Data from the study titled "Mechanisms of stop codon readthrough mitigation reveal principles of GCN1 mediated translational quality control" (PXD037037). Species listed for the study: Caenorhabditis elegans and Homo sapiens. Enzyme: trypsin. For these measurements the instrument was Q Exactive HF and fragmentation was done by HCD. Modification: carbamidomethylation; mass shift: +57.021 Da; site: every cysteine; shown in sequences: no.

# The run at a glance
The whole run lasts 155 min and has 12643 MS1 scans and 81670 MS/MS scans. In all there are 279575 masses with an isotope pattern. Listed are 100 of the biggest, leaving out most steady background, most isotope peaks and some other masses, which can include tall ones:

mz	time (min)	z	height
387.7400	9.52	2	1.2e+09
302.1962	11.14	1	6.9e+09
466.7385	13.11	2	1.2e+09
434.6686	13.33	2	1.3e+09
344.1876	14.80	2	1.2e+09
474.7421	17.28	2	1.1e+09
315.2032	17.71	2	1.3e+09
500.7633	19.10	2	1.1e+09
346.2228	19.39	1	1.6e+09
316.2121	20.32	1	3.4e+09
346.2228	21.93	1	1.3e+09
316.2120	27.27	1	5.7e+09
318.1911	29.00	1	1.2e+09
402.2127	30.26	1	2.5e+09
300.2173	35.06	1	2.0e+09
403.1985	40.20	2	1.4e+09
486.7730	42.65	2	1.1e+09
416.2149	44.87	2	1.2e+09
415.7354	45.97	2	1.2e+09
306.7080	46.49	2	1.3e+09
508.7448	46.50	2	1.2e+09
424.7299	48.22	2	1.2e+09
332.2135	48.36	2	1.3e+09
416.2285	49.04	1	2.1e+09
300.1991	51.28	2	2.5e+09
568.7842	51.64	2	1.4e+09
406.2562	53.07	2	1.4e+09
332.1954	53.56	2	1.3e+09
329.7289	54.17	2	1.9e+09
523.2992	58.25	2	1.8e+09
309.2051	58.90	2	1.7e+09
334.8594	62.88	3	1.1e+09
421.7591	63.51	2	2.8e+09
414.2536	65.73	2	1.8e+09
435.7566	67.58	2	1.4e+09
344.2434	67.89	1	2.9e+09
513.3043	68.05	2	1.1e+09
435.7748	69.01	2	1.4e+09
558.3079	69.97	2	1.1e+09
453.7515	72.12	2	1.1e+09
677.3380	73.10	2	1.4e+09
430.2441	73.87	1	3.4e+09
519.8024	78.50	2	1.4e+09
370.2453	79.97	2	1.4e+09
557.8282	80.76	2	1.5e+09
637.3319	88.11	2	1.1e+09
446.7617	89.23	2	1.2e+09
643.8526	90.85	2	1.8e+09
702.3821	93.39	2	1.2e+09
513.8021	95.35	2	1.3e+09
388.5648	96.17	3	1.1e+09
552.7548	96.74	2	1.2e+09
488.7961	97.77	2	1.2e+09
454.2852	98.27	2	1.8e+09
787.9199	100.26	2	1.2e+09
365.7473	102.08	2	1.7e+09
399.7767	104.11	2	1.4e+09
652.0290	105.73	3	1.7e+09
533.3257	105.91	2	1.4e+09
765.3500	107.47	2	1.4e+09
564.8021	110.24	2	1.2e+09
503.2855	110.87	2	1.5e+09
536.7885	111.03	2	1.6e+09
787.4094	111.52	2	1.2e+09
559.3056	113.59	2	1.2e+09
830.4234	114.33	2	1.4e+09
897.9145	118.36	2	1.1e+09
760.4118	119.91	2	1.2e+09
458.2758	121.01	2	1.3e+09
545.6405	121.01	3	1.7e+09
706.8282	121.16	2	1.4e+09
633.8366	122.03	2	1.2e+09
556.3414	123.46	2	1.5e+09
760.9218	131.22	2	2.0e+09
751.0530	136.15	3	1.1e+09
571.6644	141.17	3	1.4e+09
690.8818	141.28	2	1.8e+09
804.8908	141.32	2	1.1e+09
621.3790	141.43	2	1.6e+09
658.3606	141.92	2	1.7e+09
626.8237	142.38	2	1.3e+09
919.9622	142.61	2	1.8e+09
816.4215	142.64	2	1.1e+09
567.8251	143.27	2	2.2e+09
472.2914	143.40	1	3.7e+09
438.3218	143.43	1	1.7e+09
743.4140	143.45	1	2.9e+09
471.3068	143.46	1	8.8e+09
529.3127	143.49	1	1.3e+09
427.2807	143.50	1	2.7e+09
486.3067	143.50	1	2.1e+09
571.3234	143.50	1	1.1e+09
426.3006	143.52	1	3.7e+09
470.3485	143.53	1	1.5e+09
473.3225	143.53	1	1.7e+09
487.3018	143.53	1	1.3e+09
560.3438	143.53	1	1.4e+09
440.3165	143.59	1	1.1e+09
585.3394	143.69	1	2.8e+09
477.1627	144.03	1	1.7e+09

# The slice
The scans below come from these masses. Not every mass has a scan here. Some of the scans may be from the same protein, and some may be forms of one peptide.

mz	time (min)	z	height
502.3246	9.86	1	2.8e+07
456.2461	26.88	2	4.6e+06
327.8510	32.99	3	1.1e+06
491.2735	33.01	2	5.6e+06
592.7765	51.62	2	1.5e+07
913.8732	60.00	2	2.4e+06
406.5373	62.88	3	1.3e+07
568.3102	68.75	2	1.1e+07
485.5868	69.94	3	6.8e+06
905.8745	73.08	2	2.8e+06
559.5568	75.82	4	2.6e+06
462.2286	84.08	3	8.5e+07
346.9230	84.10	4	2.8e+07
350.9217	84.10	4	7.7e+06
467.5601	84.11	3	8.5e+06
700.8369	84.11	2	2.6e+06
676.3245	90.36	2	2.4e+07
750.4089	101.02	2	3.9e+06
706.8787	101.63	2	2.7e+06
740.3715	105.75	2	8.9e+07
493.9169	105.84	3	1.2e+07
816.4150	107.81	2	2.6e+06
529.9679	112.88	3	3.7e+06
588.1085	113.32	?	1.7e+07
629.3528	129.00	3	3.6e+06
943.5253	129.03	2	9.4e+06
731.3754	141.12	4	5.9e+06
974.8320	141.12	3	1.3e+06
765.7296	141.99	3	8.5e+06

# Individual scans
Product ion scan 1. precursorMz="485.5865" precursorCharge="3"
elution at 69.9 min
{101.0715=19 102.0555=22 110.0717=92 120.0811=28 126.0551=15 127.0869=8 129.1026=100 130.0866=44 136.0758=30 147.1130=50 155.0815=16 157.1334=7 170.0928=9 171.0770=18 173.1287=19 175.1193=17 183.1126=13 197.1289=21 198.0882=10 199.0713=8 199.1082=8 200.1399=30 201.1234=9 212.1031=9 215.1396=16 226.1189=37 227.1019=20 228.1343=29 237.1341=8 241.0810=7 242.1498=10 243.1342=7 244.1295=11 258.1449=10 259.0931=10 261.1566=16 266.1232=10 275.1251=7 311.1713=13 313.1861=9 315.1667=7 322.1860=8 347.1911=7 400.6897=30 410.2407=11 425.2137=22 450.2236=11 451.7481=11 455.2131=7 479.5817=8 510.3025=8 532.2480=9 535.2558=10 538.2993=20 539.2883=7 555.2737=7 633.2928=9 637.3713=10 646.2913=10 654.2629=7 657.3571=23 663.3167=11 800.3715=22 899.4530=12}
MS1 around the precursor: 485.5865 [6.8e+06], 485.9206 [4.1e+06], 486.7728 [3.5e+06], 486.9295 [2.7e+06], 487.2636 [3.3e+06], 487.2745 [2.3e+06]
Leading candidate: QSLNIVHQCLN[+0.9840]K 75% / QSLNIVHQ[+0.9840]CLNK 10%
From: Probable NADH dehydrogenase [ubiquinone] iron-sulfur protein 2, mitochondrial (gas-1, Q93873), if the peptide is right
What each peak is, taking the likeliest candidate: 147.1130 is y1 | 535.2558 is y4 | 663.3167 is y5 | 800.3715 is y6 | 400.6897 is y6++ | 450.2236 is y7++ | 129.1026 is y1-H2O | 130.0866 is y1-NH3 | 244.1295 is y2-H2O | 646.2913 is y5-NH3 | 555.2737 is y9-NH3++ | 198.0882 is b2-H2O | 199.0713 is b2-NH3 | 311.1713 is b3-H2O | 425.2137 is b4-H2O | 538.2993 is b5-H2O | 539.2883 is b5-NH3 | 637.3713 is b6-H2O | 451.7481 is b8-H2O++ | 532.2480 is b9-NH3++ | 101.0715 is a1 | 479.5817 is prec-H2O+++ | 315.1667 is int. SLN | 110.0717 is imm H

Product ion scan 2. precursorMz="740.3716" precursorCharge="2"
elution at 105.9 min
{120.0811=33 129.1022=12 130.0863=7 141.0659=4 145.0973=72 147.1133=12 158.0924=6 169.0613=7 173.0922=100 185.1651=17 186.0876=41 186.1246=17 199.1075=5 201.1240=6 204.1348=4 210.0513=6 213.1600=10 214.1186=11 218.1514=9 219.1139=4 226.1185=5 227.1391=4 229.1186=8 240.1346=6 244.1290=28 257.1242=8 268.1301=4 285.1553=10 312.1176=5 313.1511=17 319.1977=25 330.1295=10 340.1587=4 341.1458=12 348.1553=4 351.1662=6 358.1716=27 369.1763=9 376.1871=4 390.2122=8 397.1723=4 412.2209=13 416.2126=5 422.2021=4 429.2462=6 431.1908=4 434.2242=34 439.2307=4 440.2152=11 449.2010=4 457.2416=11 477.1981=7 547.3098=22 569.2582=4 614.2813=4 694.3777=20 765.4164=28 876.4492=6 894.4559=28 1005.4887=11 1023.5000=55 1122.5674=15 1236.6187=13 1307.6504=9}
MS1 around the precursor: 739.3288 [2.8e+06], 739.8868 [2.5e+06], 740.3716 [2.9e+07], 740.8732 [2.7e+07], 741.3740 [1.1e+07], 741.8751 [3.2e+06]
Leading candidate: TAANVEEAFIDTAK 99%
From: Ras-related protein Rab-2 (unc-108, A0A2C9C2Y0)
What each peak is: 147.1133 is y1 | 218.1514 is y2 | 319.1977 is y3 | 434.2242 is y4 | 547.3098 is y5 | 694.3777 is y6 | 765.4164 is y7 | 894.4559 is y8 | 1023.5000 is y9 | 1122.5674 is y10 | 1236.6187 is y11 | 1307.6504 is y12 | 173.0922 is b2 | 244.1290 is b3 | 358.1716 is b4 | 457.2416 is b5 | 129.1022 is y1-H2O | 130.0863 is y1-NH3 | 201.1240 is y2-NH3 | 416.2126 is y4-H2O | 876.4492 is y8-H2O | 1005.4887 is y9-H2O | 226.1185 is b3-H2O | 340.1587 is b4-H2O | 341.1458 is b4-NH3 | 439.2307 is b5-H2O | 440.2152 is b5-NH3 | 569.2582 is b6-NH3 | 145.0973 is a2 | 429.2462 is a5 | 158.0924 is int. AN-CO | 186.0876 is int. AN | 186.1246 is int. NV-CO | 214.1186 is int. NV | 219.1139 is int. AF | 229.1186 is int. VE | 257.1242 is int. AAN | 285.1553 is int. ANV | 312.1176 is int. EEA-H2O | 330.1295 is int. EEA | 348.1553 is int. EAF | 376.1871 is int. FID | 477.1981 is int. EEAF | 120.0811 is imm F

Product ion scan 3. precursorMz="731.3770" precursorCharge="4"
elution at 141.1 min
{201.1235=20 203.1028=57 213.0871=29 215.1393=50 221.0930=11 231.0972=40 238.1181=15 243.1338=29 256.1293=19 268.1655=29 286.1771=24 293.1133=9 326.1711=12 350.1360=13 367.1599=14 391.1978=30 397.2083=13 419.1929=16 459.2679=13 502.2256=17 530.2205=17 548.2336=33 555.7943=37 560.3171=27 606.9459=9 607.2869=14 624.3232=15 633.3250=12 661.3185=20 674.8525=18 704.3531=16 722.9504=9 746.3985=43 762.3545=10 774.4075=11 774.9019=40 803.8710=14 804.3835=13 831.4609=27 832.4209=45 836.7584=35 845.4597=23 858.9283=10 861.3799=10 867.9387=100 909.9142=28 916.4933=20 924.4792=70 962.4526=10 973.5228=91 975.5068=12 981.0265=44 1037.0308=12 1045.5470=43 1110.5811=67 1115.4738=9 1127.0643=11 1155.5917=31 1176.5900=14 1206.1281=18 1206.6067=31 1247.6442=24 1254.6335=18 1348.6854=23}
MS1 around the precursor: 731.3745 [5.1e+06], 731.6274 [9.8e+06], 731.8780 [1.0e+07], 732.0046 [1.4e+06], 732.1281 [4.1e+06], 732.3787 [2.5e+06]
Leading candidate: AITEPTGYELLADSITHHGAVWTANVR 99%
From: Glucosidase II subunit alpha (aagr-3, Q9U3F8)
What each peak is: 459.2679 is y4 | 560.3171 is y5 | 746.3985 is y6 | 845.4597 is y7 | 916.4933 is y8 | 973.5228 is y9 | 1110.5811 is y10 | 555.7943 is y10++ | 1247.6442 is y11 | 624.3232 is y11++ | 1348.6854 is y12 | 674.8525 is y12++ | 774.9019 is y14++ | 832.4209 is y15++ | 867.9387 is y16++ | 924.4792 is y17++ | 981.0265 is y18++ | 1045.5470 is y19++ | 1127.0643 is y20++ | 1155.5917 is y21++ | 1206.1281 is y22++ | 1254.6335 is y23++ | 836.7584 is y23+++ | 286.1771 is b3 | 962.4526 is b9 | 858.9283 is y16-H2O++ | 1037.0308 is y19-NH3++ | 268.1655 is b3-H2O | 397.2083 is b4-H2O | 201.1235 is int. SI | 203.1028 is int. TE-CO | 213.0871 is int. TE-H2O | 215.1393 is int. IT | 221.0930 is int. GY | 231.0972 is int. TE | 238.1181 is int. PTG-H2O | 243.1338 is int. EL | 256.1293 is int. PTG | 293.1133 is int. YE | 350.1360 is int. GYE | 419.1929 is int. PTGY | 548.2336 is int. PTGYE | 661.3185 is int. PTGYEL

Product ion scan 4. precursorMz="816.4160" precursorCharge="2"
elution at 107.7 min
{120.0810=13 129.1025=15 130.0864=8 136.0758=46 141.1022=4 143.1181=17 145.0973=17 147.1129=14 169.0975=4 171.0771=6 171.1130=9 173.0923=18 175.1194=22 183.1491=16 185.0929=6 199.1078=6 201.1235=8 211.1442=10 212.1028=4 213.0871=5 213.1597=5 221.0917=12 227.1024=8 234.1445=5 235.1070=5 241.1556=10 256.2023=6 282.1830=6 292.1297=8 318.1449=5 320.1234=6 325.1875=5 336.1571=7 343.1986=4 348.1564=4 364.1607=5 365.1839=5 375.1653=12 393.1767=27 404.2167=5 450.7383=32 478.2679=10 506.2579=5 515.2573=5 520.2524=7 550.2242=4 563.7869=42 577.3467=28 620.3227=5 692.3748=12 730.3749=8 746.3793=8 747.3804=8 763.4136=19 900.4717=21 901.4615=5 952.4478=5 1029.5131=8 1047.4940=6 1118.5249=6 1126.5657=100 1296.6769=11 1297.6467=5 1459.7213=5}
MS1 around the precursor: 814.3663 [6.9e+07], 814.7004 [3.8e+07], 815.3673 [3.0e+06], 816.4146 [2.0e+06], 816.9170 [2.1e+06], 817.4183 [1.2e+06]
Leading candidate: TAYGLPEHADAFALR 99%
From: Glucosidase II subunit alpha (aagr-3, Q9U3F8)
What each peak is: 175.1194 is y1 | 577.3467 is y5 | 692.3748 is y6 | 763.4136 is y7 | 900.4717 is y8 | 450.7383 is y8++ | 1029.5131 is y9 | 515.2573 is y9++ | 1126.5657 is y10 | 563.7869 is y10++ | 620.3227 is y11++ | 1296.6769 is y12 | 1459.7213 is y13 | 730.3749 is y13++ | 173.0923 is b2 | 336.1571 is b3 | 393.1767 is b4 | 506.2579 is b5 | 746.3793 is y7-NH3 | 318.1449 is b3-H2O | 375.1653 is b4-H2O | 145.0973 is a2 | 365.1839 is a4 | 478.2679 is a5 | 143.1181 is int. GL-CO | 171.1130 is int. GL | 183.1491 is int. LP-CO | 199.1078 is int. PE-CO | 211.1442 is int. LP | 221.0917 is int. YG | 227.1024 is int. PE | 235.1070 is int. AY | 292.1297 is int. AYG | 364.1607 is int. PEH | 550.2242 is int. PEHAD | 120.0810 is imm F | 136.0758 is imm Y

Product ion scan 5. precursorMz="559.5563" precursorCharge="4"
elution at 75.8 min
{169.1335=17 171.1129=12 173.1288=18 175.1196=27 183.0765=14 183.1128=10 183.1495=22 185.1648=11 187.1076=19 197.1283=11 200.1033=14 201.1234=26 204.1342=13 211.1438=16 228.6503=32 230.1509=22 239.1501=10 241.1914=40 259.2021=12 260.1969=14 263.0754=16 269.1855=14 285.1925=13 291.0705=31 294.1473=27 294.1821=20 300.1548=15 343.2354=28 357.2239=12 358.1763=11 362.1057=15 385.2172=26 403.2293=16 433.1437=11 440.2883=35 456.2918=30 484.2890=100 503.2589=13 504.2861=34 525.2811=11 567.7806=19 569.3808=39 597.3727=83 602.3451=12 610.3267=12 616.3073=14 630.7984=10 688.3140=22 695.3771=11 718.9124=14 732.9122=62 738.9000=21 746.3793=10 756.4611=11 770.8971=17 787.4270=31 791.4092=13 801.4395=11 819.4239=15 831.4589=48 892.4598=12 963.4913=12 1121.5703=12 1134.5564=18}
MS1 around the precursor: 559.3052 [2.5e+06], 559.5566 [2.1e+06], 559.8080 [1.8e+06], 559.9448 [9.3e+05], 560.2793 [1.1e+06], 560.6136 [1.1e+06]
Leading candidate: VREVLPSGELRVEHEPIM[+15.9949]K selected as M+1 90%
From: Mitochondrial import inner membrane translocase subunit Tim21 (CELE_F32A11.1, O62198)
What each peak is: 294.1473 is y2 | 504.2861 is y4 | 770.8971 is y13++ | 819.4239 is y14++ | 385.2172 is b3 | 484.2890 is b4 | 597.3727 is b5 | 732.9122 is b13++ | 801.4395 is b14++ | 230.1509 is y2-CH4SO | 343.2354 is y3-CH4SO | 440.2883 is y4-CH4SO | 616.3073 is y5-NH3 | 738.9000 is y13-CH4SO++ | 787.4270 is y14-CH4SO++ | 239.1501 is b2-NH3 | 357.2239 is a3 | 456.2918 is a4 | 569.3808 is a5 | 300.1548 is int. GEL

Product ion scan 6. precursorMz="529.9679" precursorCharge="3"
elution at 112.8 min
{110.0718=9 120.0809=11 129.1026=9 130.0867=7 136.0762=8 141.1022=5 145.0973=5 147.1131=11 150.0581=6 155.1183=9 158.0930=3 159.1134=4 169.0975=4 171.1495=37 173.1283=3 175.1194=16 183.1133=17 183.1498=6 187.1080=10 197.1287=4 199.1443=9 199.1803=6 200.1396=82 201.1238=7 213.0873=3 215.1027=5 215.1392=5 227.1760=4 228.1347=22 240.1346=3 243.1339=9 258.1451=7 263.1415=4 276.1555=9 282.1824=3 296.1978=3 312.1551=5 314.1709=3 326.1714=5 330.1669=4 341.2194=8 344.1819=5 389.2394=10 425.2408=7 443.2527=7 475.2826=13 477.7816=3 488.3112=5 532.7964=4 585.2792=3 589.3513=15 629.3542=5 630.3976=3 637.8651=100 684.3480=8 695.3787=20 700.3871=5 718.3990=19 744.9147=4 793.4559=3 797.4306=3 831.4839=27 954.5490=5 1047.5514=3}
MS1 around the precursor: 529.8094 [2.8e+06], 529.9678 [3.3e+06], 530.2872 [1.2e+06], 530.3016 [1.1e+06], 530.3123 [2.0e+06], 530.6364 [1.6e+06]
Leading candidate: VVDPIDRYTALAVR 99%
From: Mitochondrial import inner membrane translocase subunit Tim21 (CELE_F32A11.1, O62198)
What each peak is: 175.1194 is y1 | 630.3976 is y6 | 793.4559 is y7 | 475.2826 is y8++ | 532.7964 is y9++ | 637.8651 is y11++ | 695.3787 is y12++ | 744.9147 is y13++ | 199.1443 is b2 | 314.1709 is b3 | 158.0930 is y1-NH3 | 1047.5514 is y9-NH3 | 629.3542 is y11-NH3++ | 171.1495 is a2 | 312.1551 is int. VDP | 326.1714 is int. DPI | 425.2408 is int. VDPI | 136.0762 is imm Y

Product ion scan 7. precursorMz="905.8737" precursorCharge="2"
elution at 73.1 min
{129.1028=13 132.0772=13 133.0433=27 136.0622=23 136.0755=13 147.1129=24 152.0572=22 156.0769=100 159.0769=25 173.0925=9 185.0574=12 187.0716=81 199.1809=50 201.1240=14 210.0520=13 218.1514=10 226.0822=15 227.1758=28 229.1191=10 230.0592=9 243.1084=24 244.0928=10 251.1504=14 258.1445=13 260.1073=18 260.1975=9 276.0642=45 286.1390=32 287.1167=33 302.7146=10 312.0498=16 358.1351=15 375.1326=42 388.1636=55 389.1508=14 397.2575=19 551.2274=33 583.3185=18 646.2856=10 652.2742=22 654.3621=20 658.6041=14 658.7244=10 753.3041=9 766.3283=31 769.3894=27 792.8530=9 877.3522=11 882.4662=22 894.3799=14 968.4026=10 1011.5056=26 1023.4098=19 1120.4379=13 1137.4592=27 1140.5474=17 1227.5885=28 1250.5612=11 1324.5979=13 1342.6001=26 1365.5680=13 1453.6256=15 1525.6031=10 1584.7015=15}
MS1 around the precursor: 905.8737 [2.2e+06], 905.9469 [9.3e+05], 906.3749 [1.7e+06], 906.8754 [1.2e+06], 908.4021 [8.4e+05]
Leading candidate: GEVCDLNEQNTYTMH 99%
From: Protein arginine N-methyltransferase 1 (prmt-1, Q9U2X0)
What each peak is: 156.0769 is y1 | 287.1167 is y2 | 388.1636 is y3 | 551.2274 is y4 | 652.2742 is y5 | 766.3283 is y6 | 894.3799 is y7 | 1023.4098 is y8 | 1137.4592 is y9 | 1250.5612 is y10 | 1365.5680 is y11 | 1525.6031 is y12 | 877.3522 is y14++ | 187.0716 is b2 | 286.1390 is b3 | 1120.4379 is y9-NH3 | 159.0769 is a2 | 258.1445 is a3 | 201.1240 is int. EV-CO | 226.0822 is int. NE-H2O | 229.1191 is int. EV | 243.1084 is int. QN | 244.0928 is int. NE | 260.1073 is int. VC | 276.0642 is int. CD | 375.1326 is int. VCD | 389.1508 is int. EVC | 133.0433 is imm C(cam) | 136.0755 is imm Y
Apparently also in the isolation window: LINQDSEELDAGEHLK, charge 2, m/z 905.95; its peaks: 147.1129 is y1 | 227.1758 is b2 | 260.1975 is y2 | 397.2575 is y3 | 583.3185 is y5 | 882.4662 is y8 | 1011.5056 is y9 | 1140.5474 is y10 | 1227.5885 is y11 | 1584.7015 is y14

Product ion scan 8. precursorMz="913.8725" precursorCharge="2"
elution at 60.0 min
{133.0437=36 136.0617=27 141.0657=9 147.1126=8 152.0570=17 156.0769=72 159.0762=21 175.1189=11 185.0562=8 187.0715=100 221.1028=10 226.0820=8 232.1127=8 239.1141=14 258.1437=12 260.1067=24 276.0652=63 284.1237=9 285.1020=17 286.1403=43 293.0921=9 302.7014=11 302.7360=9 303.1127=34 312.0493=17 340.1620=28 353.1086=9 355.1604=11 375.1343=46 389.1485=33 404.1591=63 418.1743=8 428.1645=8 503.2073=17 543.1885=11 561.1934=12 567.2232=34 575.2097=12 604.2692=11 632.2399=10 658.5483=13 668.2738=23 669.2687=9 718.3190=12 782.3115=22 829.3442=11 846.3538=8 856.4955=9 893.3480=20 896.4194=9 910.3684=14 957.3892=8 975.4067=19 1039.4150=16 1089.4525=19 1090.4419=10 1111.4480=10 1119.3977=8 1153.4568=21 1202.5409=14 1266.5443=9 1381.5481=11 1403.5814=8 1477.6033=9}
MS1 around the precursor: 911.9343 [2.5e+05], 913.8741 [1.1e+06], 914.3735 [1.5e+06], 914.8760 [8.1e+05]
Against scan 7, this peptide measures about 16.00 Da heavier. Shared peaks include scan 7's b2, b3 and y1. Shifted by that mass: scan 7's y2 to 303.1127, y3 to 404.1591, y4 to 567.2232, y5 to 668.2738, y6 to 782.3115.
Leading candidate: GEVCDLNEQNTYTM[+15.9949]H 99%
From: Protein arginine N-methyltransferase 1 (prmt-1, Q9U2X0)
What each peak is: 156.0769 is y1 | 303.1127 is y2 | 404.1591 is y3 | 567.2232 is y4 | 668.2738 is y5 | 782.3115 is y6 | 910.3684 is y7 | 1039.4150 is y8 | 1153.4568 is y9 | 1266.5443 is y10 | 187.0715 is b2 | 286.1403 is b3 | 561.1934 is b5 | 239.1141 is y2-CH4SO | 285.1020 is y2-H2O | 340.1620 is y3-CH4SO | 604.2692 is y5-CH4SO | 718.3190 is y6-CH4SO | 893.3480 is y7-NH3 | 1089.4525 is y9-CH4SO | 1202.5409 is y10-CH4SO | 1477.6033 is y12-CH4SO | 428.1645 is b4-H2O | 543.1885 is b5-H2O | 159.0762 is a2 | 258.1437 is a3 | 232.1127 is int. VC-CO | 260.1067 is int. VC | 276.0652 is int. CD | 375.1343 is int. VCD | 389.1485 is int. EVC | 133.0437 is imm C(cam)

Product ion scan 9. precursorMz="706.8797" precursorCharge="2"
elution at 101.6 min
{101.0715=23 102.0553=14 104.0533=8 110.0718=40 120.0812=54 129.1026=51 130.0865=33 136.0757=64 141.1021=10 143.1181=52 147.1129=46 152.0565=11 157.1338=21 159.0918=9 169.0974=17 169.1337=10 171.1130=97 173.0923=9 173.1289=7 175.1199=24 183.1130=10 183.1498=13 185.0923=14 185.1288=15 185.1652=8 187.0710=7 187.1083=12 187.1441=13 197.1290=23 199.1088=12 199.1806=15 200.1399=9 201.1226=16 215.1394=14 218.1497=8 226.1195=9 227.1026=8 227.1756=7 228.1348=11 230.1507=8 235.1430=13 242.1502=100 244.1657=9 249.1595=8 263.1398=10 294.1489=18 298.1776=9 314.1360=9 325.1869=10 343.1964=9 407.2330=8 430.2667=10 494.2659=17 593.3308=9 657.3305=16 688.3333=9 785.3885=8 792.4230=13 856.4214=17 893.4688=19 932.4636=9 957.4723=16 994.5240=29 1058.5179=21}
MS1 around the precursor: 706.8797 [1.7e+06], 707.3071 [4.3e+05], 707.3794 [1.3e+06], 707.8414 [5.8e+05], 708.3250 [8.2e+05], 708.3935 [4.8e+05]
Leading candidate: GLALTTAQYSLM[+15.9949]K 99%
From: K+/Cl-Cotransporter (kcc-1, S6FWN4)
What each peak is: 147.1129 is y1 | 294.1489 is y2 | 407.2330 is y3 | 494.2659 is y4 | 657.3305 is y5 | 785.3885 is y6 | 856.4214 is y7 | 957.4723 is y8 | 1058.5179 is y9 | 171.1130 is b2 | 242.1502 is b3 | 129.1026 is y1-H2O | 130.0865 is y1-NH3 | 230.1507 is y2-CH4SO | 430.2667 is y4-CH4SO | 593.3308 is y5-CH4SO | 792.4230 is y7-CH4SO | 893.4688 is y8-CH4SO | 994.5240 is y9-CH4SO | 143.1181 is a2 | 157.1338 is int. LA-CO | 173.0923 is int. TA | 173.1289 is int. SL-CO | 183.1130 is int. SL-H2O | 185.1288 is int. LA | 187.1441 is int. LT-CO | 197.1290 is int. LT-H2O | 201.1226 is int. SL | 215.1394 is int. LT | 101.0715 is imm Q | 104.0533 is imm M | 136.0757 is imm Y

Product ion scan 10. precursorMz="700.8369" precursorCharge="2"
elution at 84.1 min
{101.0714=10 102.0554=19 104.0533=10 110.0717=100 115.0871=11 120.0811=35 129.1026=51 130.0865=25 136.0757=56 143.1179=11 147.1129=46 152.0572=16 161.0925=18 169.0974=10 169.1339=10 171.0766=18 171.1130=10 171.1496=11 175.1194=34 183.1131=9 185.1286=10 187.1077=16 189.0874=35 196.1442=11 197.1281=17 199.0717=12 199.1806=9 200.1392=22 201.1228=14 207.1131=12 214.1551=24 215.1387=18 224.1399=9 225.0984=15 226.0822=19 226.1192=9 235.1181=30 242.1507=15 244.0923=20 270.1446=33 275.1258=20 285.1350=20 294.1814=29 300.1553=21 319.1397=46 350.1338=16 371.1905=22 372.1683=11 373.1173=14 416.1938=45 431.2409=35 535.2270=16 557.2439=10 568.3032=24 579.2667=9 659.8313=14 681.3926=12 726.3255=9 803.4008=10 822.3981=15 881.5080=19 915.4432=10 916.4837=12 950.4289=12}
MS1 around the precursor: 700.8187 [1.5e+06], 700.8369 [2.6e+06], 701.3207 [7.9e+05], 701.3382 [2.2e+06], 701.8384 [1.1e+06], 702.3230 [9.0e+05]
Leading candidate: ENM[+15.9949]ESLIHHFK 99%
From: Probable NADH dehydrogenase [ubiquinone] iron-sulfur protein 2, mitochondrial (gas-1, Q93873)
What each peak is: 147.1129 is y1 | 294.1814 is y2 | 431.2409 is y3 | 568.3032 is y4 | 681.3926 is y5 | 881.5080 is y7 | 244.0923 is b2 | 129.1026 is y1-H2O | 130.0865 is y1-NH3 | 226.0822 is b2-H2O | 373.1173 is b3-H2O | 102.0554 is a1 | 104.0533 is imm M | 110.0717 is imm H | 120.0811 is imm F

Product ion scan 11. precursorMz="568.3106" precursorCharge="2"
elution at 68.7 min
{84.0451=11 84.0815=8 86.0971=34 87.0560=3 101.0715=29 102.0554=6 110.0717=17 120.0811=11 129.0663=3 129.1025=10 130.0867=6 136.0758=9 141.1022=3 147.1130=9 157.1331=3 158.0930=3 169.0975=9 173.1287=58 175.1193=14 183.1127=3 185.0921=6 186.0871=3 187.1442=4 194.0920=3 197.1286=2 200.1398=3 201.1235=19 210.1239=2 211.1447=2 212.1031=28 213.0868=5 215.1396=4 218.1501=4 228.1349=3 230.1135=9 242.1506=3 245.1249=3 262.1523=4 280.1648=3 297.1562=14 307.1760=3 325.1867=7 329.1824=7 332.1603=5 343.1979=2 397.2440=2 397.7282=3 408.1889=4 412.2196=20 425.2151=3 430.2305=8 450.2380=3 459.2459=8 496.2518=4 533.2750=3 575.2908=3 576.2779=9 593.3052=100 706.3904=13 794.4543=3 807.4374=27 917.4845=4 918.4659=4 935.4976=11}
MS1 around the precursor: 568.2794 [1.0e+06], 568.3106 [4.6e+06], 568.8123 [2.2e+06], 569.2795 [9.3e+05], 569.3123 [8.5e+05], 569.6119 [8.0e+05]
Leading candidate: SLQTIPAYSR 99%
From: Mitochondrial import inner membrane translocase subunit Tim21 (CELE_F32A11.1, O62198)
What each peak is: 175.1193 is y1 | 262.1523 is y2 | 425.2151 is y3 | 496.2518 is y4 | 593.3052 is y5 | 297.1562 is y5++ | 706.3904 is y6 | 807.4374 is y7 | 935.4976 is y8 | 201.1235 is b2 | 329.1824 is b3 | 430.2305 is b4 | 158.0930 is y1-NH3 | 245.1249 is y2-NH3 | 408.1889 is y3-NH3 | 575.2908 is y5-H2O | 576.2779 is y5-NH3 | 917.4845 is y8-H2O | 918.4659 is y8-NH3 | 459.2459 is y8-H2O++ | 183.1127 is b2-H2O | 412.2196 is b4-H2O | 173.1287 is a2 | 141.1022 is int. PA-CO | 169.0975 is int. PA | 187.1442 is int. TI-CO | 197.1286 is int. TI-H2O | 211.1447 is int. IP | 212.1031 is int. QT-H2O | 215.1396 is int. TI | 230.1135 is int. QT | 242.1506 is int. LQ | 325.1867 is int. LQT-H2O | 332.1603 is int. PAY | 343.1979 is int. LQT | 84.0451 is imm Q-NH3 | 86.0971 is imm L/I | 101.0715 is imm Q | 136.0758 is imm Y

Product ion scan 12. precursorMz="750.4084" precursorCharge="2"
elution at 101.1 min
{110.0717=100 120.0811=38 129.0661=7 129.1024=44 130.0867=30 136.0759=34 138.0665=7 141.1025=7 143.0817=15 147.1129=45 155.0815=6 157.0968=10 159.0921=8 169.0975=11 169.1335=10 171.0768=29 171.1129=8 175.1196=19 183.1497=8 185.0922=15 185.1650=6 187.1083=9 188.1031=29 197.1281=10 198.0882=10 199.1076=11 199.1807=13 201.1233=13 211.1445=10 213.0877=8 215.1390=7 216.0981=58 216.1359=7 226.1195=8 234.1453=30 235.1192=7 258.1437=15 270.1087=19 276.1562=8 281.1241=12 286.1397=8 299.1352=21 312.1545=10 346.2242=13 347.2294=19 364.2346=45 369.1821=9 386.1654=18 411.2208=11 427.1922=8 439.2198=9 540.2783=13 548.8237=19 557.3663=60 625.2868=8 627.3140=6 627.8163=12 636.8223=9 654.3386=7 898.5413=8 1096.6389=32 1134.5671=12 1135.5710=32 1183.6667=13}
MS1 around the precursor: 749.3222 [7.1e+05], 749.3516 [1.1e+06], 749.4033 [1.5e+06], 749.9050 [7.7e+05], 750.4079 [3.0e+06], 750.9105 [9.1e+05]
Leading candidate: NTTSPTNNLPLLSK 99%
From: Dihydropyrimidine dehydrogenase [NADP(+)] (dpyd-1, Q18164)
What each peak is: 147.1129 is y1 | 234.1453 is y2 | 347.2294 is y3 | 557.3663 is y5 | 898.5413 is y8 | 1096.6389 is y10 | 548.8237 is y10++ | 1183.6667 is y11 | 216.0981 is b2 | 129.1024 is y1-H2O | 130.0867 is y1-NH3 | 216.1359 is y2-H2O | 198.0882 is b2-H2O | 299.1352 is b3-H2O | 386.1654 is b4-H2O | 1135.5710 is b11-H2O | 188.1031 is a2 | 286.1397 is int. TSP | 427.1922 is int. PTNN | 540.2783 is int. PTNNL

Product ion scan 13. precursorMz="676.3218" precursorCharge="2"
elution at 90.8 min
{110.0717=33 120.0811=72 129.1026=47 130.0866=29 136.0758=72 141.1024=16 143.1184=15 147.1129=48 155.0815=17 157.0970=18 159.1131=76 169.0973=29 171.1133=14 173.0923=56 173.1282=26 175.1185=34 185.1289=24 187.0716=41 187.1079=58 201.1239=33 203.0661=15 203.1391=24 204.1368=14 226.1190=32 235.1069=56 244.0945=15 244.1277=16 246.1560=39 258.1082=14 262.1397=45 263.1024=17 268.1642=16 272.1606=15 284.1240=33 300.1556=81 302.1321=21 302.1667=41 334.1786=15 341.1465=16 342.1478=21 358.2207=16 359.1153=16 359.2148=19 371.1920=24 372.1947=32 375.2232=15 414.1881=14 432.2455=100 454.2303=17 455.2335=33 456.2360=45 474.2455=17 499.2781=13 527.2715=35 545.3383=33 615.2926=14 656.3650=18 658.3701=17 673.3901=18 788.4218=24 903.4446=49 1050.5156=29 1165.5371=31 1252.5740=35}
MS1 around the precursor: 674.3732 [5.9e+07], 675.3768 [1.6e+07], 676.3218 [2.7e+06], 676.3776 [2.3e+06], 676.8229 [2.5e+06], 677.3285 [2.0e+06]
Leading candidate: VSDFDDQIGLDK 99%
From: a variant or close relative of Probable NADH dehydrogenase [ubiquinone] iron-sulfur protein 2, mitochondrial (gas-1, Q93873)
What each peak is: 147.1129 is y1 | 262.1397 is y2 | 375.2232 is y3 | 432.2455 is y4 | 673.3901 is y6 | 788.4218 is y7 | 903.4446 is y8 | 1050.5156 is y9 | 1165.5371 is y10 | 1252.5740 is y11 | 187.1079 is b2 | 302.1321 is b3 | 129.1026 is y1-H2O | 130.0866 is y1-NH3 | 244.1277 is y2-H2O | 656.3650 is y6-NH3 | 169.0973 is b2-H2O | 284.1240 is b3-H2O | 159.1131 is a2 | 120.0811 is imm F

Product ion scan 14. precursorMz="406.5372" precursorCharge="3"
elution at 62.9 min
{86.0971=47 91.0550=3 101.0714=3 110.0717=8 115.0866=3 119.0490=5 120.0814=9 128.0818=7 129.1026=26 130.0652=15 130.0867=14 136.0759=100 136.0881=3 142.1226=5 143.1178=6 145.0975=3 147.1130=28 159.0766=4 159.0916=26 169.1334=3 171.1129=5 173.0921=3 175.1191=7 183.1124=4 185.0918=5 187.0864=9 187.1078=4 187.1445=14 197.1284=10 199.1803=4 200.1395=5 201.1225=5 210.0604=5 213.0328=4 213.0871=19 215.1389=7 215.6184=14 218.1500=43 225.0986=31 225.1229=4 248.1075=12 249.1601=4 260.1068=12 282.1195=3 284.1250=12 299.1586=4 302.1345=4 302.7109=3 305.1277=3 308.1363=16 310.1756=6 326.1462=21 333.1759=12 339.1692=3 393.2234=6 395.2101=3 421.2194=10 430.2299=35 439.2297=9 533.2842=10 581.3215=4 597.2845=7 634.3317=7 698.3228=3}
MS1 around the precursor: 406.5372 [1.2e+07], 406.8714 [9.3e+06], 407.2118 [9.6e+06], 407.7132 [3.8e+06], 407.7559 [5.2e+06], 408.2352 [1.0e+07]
Leading candidate: SHTIWYPDAK 99%
From: Probable NADH dehydrogenase [ubiquinone] iron-sulfur protein 2, mitochondrial (gas-1, Q93873)
What each peak is: 147.1130 is y1 | 218.1500 is y2 | 333.1759 is y3 | 430.2299 is y4 | 215.6184 is y4++ | 225.0986 is b2 | 326.1462 is b3 | 439.2297 is b4 | 129.1026 is y1-H2O | 130.0867 is y1-NH3 | 200.1395 is y2-H2O | 201.1225 is y2-NH3 | 308.1363 is b3-H2O | 421.2194 is b4-H2O | 185.0918 is int. PD-CO | 187.1445 is int. TI-CO | 197.1284 is int. TI-H2O | 213.0871 is int. PD | 215.1389 is int. TI | 284.1250 is int. PDA | 86.0971 is imm L/I | 110.0717 is imm H | 136.0759 is imm Y | 159.0916 is imm W

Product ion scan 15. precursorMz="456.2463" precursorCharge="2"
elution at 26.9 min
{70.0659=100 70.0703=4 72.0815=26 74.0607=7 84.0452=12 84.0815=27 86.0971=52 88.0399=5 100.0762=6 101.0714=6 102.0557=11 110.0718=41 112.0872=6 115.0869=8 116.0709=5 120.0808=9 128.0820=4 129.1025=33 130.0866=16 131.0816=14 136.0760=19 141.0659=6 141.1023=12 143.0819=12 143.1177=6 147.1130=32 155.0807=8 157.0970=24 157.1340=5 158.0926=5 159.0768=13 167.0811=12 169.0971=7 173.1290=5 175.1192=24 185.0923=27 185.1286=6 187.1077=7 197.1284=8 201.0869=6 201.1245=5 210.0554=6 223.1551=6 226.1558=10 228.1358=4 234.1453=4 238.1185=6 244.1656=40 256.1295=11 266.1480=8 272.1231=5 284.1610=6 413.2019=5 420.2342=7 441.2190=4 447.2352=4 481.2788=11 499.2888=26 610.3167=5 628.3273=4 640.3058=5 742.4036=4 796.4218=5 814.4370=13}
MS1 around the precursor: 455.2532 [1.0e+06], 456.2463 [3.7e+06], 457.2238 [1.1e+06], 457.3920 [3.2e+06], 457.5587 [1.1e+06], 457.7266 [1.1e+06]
Leading candidate: PSVEPGTPK 99%
From: Dihydropyrimidine dehydrogenase [NADP(+)] (dpyd-1, Q18164)
What each peak is: 147.1130 is y1 | 244.1656 is y2 | 499.2888 is y5 | 628.3273 is y6 | 814.4370 is y8 | 185.0923 is b2 | 284.1610 is b3 | 413.2019 is b4 | 129.1025 is y1-H2O | 130.0866 is y1-NH3 | 226.1558 is y2-H2O | 481.2788 is y5-H2O | 610.3167 is y6-H2O | 796.4218 is y8-H2O | 167.0811 is b2-H2O | 266.1480 is b3-H2O | 157.0970 is a2 | 131.0816 is int. GT-CO | 141.0659 is int. GT-H2O | 155.0807 is int. PG | 159.0768 is int. GT | 169.0971 is int. SV-H2O | 187.1077 is int. SV | 238.1185 is int. PGT-H2O | 256.1295 is int. PGT | 70.0659 is imm P | 72.0815 is imm V | 74.0607 is imm T | 84.0452 is imm E-H2O | 84.0815 is imm K-NH3 | 102.0557 is imm E

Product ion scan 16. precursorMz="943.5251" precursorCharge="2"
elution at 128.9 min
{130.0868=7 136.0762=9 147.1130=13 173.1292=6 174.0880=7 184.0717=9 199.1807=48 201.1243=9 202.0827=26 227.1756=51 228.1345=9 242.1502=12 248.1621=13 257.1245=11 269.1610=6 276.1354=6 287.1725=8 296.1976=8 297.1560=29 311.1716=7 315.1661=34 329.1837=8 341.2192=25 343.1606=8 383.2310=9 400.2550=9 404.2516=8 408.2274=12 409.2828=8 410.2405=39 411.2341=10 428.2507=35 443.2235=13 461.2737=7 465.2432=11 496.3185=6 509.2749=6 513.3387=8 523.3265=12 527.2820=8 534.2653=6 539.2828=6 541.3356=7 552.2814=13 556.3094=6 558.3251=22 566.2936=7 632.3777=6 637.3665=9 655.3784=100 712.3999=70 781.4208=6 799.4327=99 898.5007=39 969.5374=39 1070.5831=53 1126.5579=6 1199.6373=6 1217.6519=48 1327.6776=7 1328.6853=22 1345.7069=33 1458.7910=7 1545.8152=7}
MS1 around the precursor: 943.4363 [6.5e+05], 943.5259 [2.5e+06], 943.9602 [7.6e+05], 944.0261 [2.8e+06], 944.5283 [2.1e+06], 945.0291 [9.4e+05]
Leading candidate: LINSLQFTAVSGPPGGVTK 99%
From: Putative phospholipase B-like 1 (Y37D8A.2, Q9XWV2)
What each peak is: 147.1130 is y1 | 248.1621 is y2 | 404.2516 is y4 | 461.2737 is y5 | 558.3251 is y6 | 655.3784 is y7 | 712.3999 is y8 | 799.4327 is y9 | 898.5007 is y10 | 969.5374 is y11 | 1070.5831 is y12 | 1217.6519 is y13 | 1345.7069 is y14 | 1458.7910 is y15 | 227.1756 is b2 | 341.2192 is b3 | 428.2507 is b4 | 541.3356 is b5 | 130.0868 is y1-NH3 | 637.3665 is y7-H2O | 781.4208 is y9-H2O | 527.2820 is y12-NH3++ | 1199.6373 is y13-H2O | 1328.6853 is y14-NH3 | 410.2405 is b4-H2O | 523.3265 is b5-H2O | 199.1807 is a2 | 400.2550 is a4 | 513.3387 is a5 | 173.1292 is int. SL-CO | 174.0880 is int. NS-CO | 184.0717 is int. NS-H2O | 201.1243 is int. SL | 202.0827 is int. NS | 228.1345 is int. IN | 242.1502 is int. LQ | 276.1354 is int. QF | 297.1560 is int. INS-H2O | 311.1716 is int. PGGV | 315.1661 is int. INS | 329.1837 is int. SLQ | 408.2274 is int. PPGGV | 443.2235 is int. NSLQ | 509.2749 is int. PPGGVT

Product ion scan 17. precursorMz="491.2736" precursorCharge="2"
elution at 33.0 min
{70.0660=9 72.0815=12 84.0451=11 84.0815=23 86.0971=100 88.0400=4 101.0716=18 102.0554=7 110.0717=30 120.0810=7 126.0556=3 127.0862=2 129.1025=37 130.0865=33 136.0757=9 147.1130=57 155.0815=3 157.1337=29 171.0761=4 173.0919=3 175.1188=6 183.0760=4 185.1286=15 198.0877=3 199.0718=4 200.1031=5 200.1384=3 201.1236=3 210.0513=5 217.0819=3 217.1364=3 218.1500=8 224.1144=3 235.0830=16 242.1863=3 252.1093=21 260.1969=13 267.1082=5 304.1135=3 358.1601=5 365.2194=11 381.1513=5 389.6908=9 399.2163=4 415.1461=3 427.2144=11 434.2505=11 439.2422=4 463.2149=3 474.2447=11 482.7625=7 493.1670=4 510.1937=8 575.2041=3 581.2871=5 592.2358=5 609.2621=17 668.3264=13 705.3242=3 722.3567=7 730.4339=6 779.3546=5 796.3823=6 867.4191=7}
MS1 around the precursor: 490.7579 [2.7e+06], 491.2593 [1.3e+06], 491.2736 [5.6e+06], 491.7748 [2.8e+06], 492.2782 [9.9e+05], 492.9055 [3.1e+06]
Leading candidate: NHEEVLLK 99%
From: Sensitive to high expression protein 9, mitochondrial (C01H6.8, A5JYT3)
What each peak is: 147.1130 is y1 | 260.1969 is y2 | 730.4339 is y6 | 434.2505 is y7++ | 252.1093 is b2 | 381.1513 is b3 | 510.1937 is b4 | 609.2621 is b5 | 129.1025 is y1-H2O | 130.0865 is y1-NH3 | 242.1863 is y2-H2O | 235.0830 is b2-NH3 | 493.1670 is b4-NH3 | 592.2358 is b5-NH3 | 705.3242 is b6-NH3 | 224.1144 is a2 | 482.7625 is prec-NH3++ | 267.1082 is int. HE | 358.1601 is int. EEV | 72.0815 is imm V | 84.0451 is imm E-H2O | 84.0815 is imm K-NH3 | 86.0971 is imm L/I | 102.0554 is imm E | 110.0717 is imm H
Apparently also in the isolation window: LAQSSEFAK, charge 2, m/z 490.76; its peaks: 185.1286 is b2 | 218.1500 is y2 | 365.2194 is y3 | 668.3264 is y6 | 796.3823 is y7 | 867.4191 is y8

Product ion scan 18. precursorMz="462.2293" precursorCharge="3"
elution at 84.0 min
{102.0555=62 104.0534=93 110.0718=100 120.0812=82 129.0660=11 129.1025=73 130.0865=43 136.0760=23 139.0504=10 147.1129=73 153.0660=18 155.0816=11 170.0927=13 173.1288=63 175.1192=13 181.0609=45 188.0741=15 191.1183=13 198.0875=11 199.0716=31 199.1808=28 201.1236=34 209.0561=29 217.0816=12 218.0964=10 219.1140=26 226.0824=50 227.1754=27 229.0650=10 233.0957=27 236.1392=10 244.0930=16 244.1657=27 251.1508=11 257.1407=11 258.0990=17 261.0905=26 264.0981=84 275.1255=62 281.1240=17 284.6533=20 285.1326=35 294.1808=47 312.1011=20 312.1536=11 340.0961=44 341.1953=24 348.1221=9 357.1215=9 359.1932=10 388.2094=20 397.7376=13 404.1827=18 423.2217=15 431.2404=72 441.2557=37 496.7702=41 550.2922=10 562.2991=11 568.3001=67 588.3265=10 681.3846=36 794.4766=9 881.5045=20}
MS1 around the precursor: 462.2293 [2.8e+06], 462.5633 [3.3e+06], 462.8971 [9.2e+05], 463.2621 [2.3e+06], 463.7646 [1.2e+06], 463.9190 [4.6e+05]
Against scan 10, the neutral mass is about 15.99 Da lighter. Shared peaks include that scan's b2, y1, y2, y3, y4, y5 and y7.
Leading candidate: ENMESLIHHFK 99%
From: Probable NADH dehydrogenase [ubiquinone] iron-sulfur protein 2, mitochondrial (gas-1, Q93873)
What each peak is: 147.1129 is y1 | 294.1808 is y2 | 431.2404 is y3 | 568.3001 is y4 | 284.6533 is y4++ | 681.3846 is y5 | 341.1953 is y5++ | 397.7376 is y6++ | 881.5045 is y7 | 441.2557 is y7++ | 244.0930 is b2 | 129.1025 is y1-H2O | 130.0865 is y1-NH3 | 550.2922 is y4-H2O | 496.7702 is y8-H2O++ | 226.0824 is b2-H2O | 357.1215 is b3-H2O | 102.0555 is a1 | 173.1288 is int. SL-CO | 199.0716 is int. ES-H2O | 199.1808 is int. LI-CO | 201.1236 is int. SL | 217.0816 is int. ES | 227.1754 is int. LI | 233.0957 is int. ME-CO | 251.1508 is int. IH | 257.1407 is int. HF-CO | 261.0905 is int. ME | 275.1255 is int. HH | 285.1326 is int. HF | 348.1221 is int. MES | 388.2094 is int. IHH | 104.0534 is imm M | 110.0718 is imm H | 120.0812 is imm F

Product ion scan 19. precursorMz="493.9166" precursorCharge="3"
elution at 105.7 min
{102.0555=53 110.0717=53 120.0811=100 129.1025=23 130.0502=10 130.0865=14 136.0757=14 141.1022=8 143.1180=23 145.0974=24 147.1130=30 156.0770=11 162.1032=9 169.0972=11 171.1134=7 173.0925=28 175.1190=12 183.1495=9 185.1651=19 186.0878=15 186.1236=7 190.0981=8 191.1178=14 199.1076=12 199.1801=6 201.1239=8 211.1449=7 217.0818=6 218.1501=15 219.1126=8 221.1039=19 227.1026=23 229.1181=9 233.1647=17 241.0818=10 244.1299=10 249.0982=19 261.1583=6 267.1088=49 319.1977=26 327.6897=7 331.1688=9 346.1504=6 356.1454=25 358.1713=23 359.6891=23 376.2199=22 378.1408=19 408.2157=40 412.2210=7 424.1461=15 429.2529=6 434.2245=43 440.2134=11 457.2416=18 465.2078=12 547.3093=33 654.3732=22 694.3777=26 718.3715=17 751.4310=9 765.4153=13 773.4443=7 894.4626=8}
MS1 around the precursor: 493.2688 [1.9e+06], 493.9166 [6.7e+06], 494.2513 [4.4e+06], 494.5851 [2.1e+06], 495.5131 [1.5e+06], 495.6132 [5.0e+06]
Same neutral mass as scan 2, in a different charge state and at about the same time. Shared peaks include that scan's y1, y2, y3, y4, y5, y6, y7 and y8.
Leading candidate: TAANVEEAFIDTAK 99%
From: Ras-related protein Rab-2 (unc-108, A0A2C9C2Y0)
What each peak is: 147.1130 is y1 | 218.1501 is y2 | 319.1977 is y3 | 434.2245 is y4 | 547.3093 is y5 | 694.3777 is y6 | 765.4153 is y7 | 894.4626 is y8 | 173.0925 is b2 | 244.1299 is b3 | 358.1713 is b4 | 457.2416 is b5 | 129.1025 is y1-H2O | 130.0865 is y1-NH3 | 201.1239 is y2-NH3 | 440.2134 is b5-NH3 | 145.0974 is a2 | 102.0555 is imm E | 120.0811 is imm F

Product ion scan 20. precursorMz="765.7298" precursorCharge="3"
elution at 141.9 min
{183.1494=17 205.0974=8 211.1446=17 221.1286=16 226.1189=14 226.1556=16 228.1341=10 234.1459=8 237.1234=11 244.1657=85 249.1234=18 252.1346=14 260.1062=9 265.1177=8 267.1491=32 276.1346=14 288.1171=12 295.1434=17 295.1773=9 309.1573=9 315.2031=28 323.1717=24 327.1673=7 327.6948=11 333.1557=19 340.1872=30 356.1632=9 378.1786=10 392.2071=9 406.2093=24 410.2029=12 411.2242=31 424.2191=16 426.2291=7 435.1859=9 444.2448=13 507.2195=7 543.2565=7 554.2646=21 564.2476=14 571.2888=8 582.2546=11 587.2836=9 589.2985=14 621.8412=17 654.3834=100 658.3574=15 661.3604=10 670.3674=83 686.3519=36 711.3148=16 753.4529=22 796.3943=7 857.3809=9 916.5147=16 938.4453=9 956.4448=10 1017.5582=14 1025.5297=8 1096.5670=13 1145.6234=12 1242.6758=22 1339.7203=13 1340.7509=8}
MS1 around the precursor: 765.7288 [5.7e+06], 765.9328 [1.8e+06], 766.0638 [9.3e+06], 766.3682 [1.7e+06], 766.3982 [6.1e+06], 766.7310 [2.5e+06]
Leading candidate: FFTEGFQVPPGATYVPIEAPK 99%
From: Probable NADH dehydrogenase [ubiquinone] iron-sulfur protein 2, mitochondrial (gas-1, Q93873)
What each peak is: 244.1657 is y2 | 315.2031 is y3 | 444.2448 is y4 | 654.3834 is y6 | 327.6948 is y6++ | 753.4529 is y7 | 916.5147 is y8 | 1017.5582 is y9 | 1145.6234 is y11 | 1242.6758 is y12 | 621.8412 is y12++ | 1339.7203 is y13 | 670.3674 is y13++ | 295.1434 is b2 | 582.2546 is b5 | 857.3809 is b7 | 956.4448 is b8 | 226.1556 is y2-H2O | 426.2291 is y4-H2O | 661.3604 is y13-H2O++ | 378.1786 is b3-H2O | 507.2195 is b4-H2O | 564.2476 is b5-H2O | 711.3148 is b6-H2O | 938.4453 is b8-H2O | 267.1491 is a2 | 554.2646 is a5 | 183.1494 is int. PI-CO | 205.0974 is int. GF | 211.1446 is int. PI | 221.1286 is int. FT-CO | 226.1189 is int. PGA | 228.1341 is int. QV | 237.1234 is int. TY-CO | 249.1234 is int. FT | 252.1346 is int. PPG | 265.1177 is int. TY | 276.1346 is int. FQ | 288.1171 is int. TEG | 323.1717 is int. PPGA | 327.1673 is int. PGAT | 333.1557 is int. GFQ | 340.1872 is int. PIE | 411.2242 is int. PIEA | 424.2191 is int. PPGAT | 435.1859 is int. FTEG | 587.2836 is int. PPGATY | 589.2985 is int. PGATYV

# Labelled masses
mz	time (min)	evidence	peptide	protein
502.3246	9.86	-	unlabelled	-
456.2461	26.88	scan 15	PSVEPGTPK	dpyd-1
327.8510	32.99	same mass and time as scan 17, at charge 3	NHEEVLLK	C01H6.8
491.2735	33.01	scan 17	NHEEVLLK	C01H6.8
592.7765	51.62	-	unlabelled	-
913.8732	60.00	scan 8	GEVCDLNEQNTYTM[+15.9949]H	prmt-1
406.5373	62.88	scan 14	SHTIWYPDAK	gas-1
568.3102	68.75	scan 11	SLQTIPAYSR	Mitochondrial import inner membrane translocase subunit Tim21 (O62198)
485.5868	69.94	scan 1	QSLNIVHQCLN[+0.9840]K (uncertain)	gas-1, if the peptide is right
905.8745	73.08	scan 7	GEVCDLNEQNTYTMH	prmt-1
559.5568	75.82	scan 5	VREVLPSGELRVEHEPIM[+15.9949]K selected as M+1	Mitochondrial import inner membrane translocase subunit Tim21 (O62198)
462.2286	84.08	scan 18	ENMESLIHHFK	gas-1
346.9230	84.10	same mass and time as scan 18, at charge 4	ENMESLIHHFK	gas-1
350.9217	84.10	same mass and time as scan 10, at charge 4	ENM[+15.9949]ESLIHHFK	gas-1
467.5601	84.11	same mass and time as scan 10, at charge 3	ENM[+15.9949]ESLIHHFK	gas-1
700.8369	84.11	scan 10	ENM[+15.9949]ESLIHHFK	gas-1
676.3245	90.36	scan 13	VSDFDDQIGLDK	a variant or close relative of gas-1
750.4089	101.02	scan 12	NTTSPTNNLPLLSK	dpyd-1
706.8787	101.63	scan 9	GLALTTAQYSLM[+15.9949]K	kcc-1
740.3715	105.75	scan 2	TAANVEEAFIDTAK	unc-108
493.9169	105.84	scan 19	TAANVEEAFIDTAK	unc-108
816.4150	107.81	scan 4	TAYGLPEHADAFALR	aagr-3
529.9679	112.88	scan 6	VVDPIDRYTALAVR	Mitochondrial import inner membrane translocase subunit Tim21 (O62198)
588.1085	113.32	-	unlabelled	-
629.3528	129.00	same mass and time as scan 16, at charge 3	LINSLQFTAVSGPPGGVTK	Y37D8A.2
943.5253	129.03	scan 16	LINSLQFTAVSGPPGGVTK	Y37D8A.2
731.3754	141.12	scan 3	AITEPTGYELLADSITHHGAVWTANVR	aagr-3
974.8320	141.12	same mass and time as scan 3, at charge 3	AITEPTGYELLADSITHHGAVWTANVR	aagr-3
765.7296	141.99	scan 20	FFTEGFQVPPGATYVPIEAPK	gas-1

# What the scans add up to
- Scans 3 and 4: 2 peptides of Glucosidase II subunit alpha (aagr-3, Q9U3F8). These scans cover residues 42-68 and 213-227 of its 910 residues.
- Scans 5, 6 and 11: 3 peptides of Mitochondrial import inner membrane translocase subunit Tim21 (CELE_F32A11.1, O62198). These scans cover residues 29-42, 87-105 and 202-211 of its 319 residues.
- Scans 10, 13, 14, 18 and 20: 4 peptides of Probable NADH dehydrogenase [ubiquinone] iron-sulfur protein 2, mitochondrial (gas-1, Q93873) or of its close relatives. Scan 1 may belong here too.
- Scans 12 and 15: 2 peptides of Dihydropyrimidine dehydrogenase [NADP(+)] (dpyd-1, Q18164). These scans cover residues 6-19 and 1032-1040 of its 1059 residues.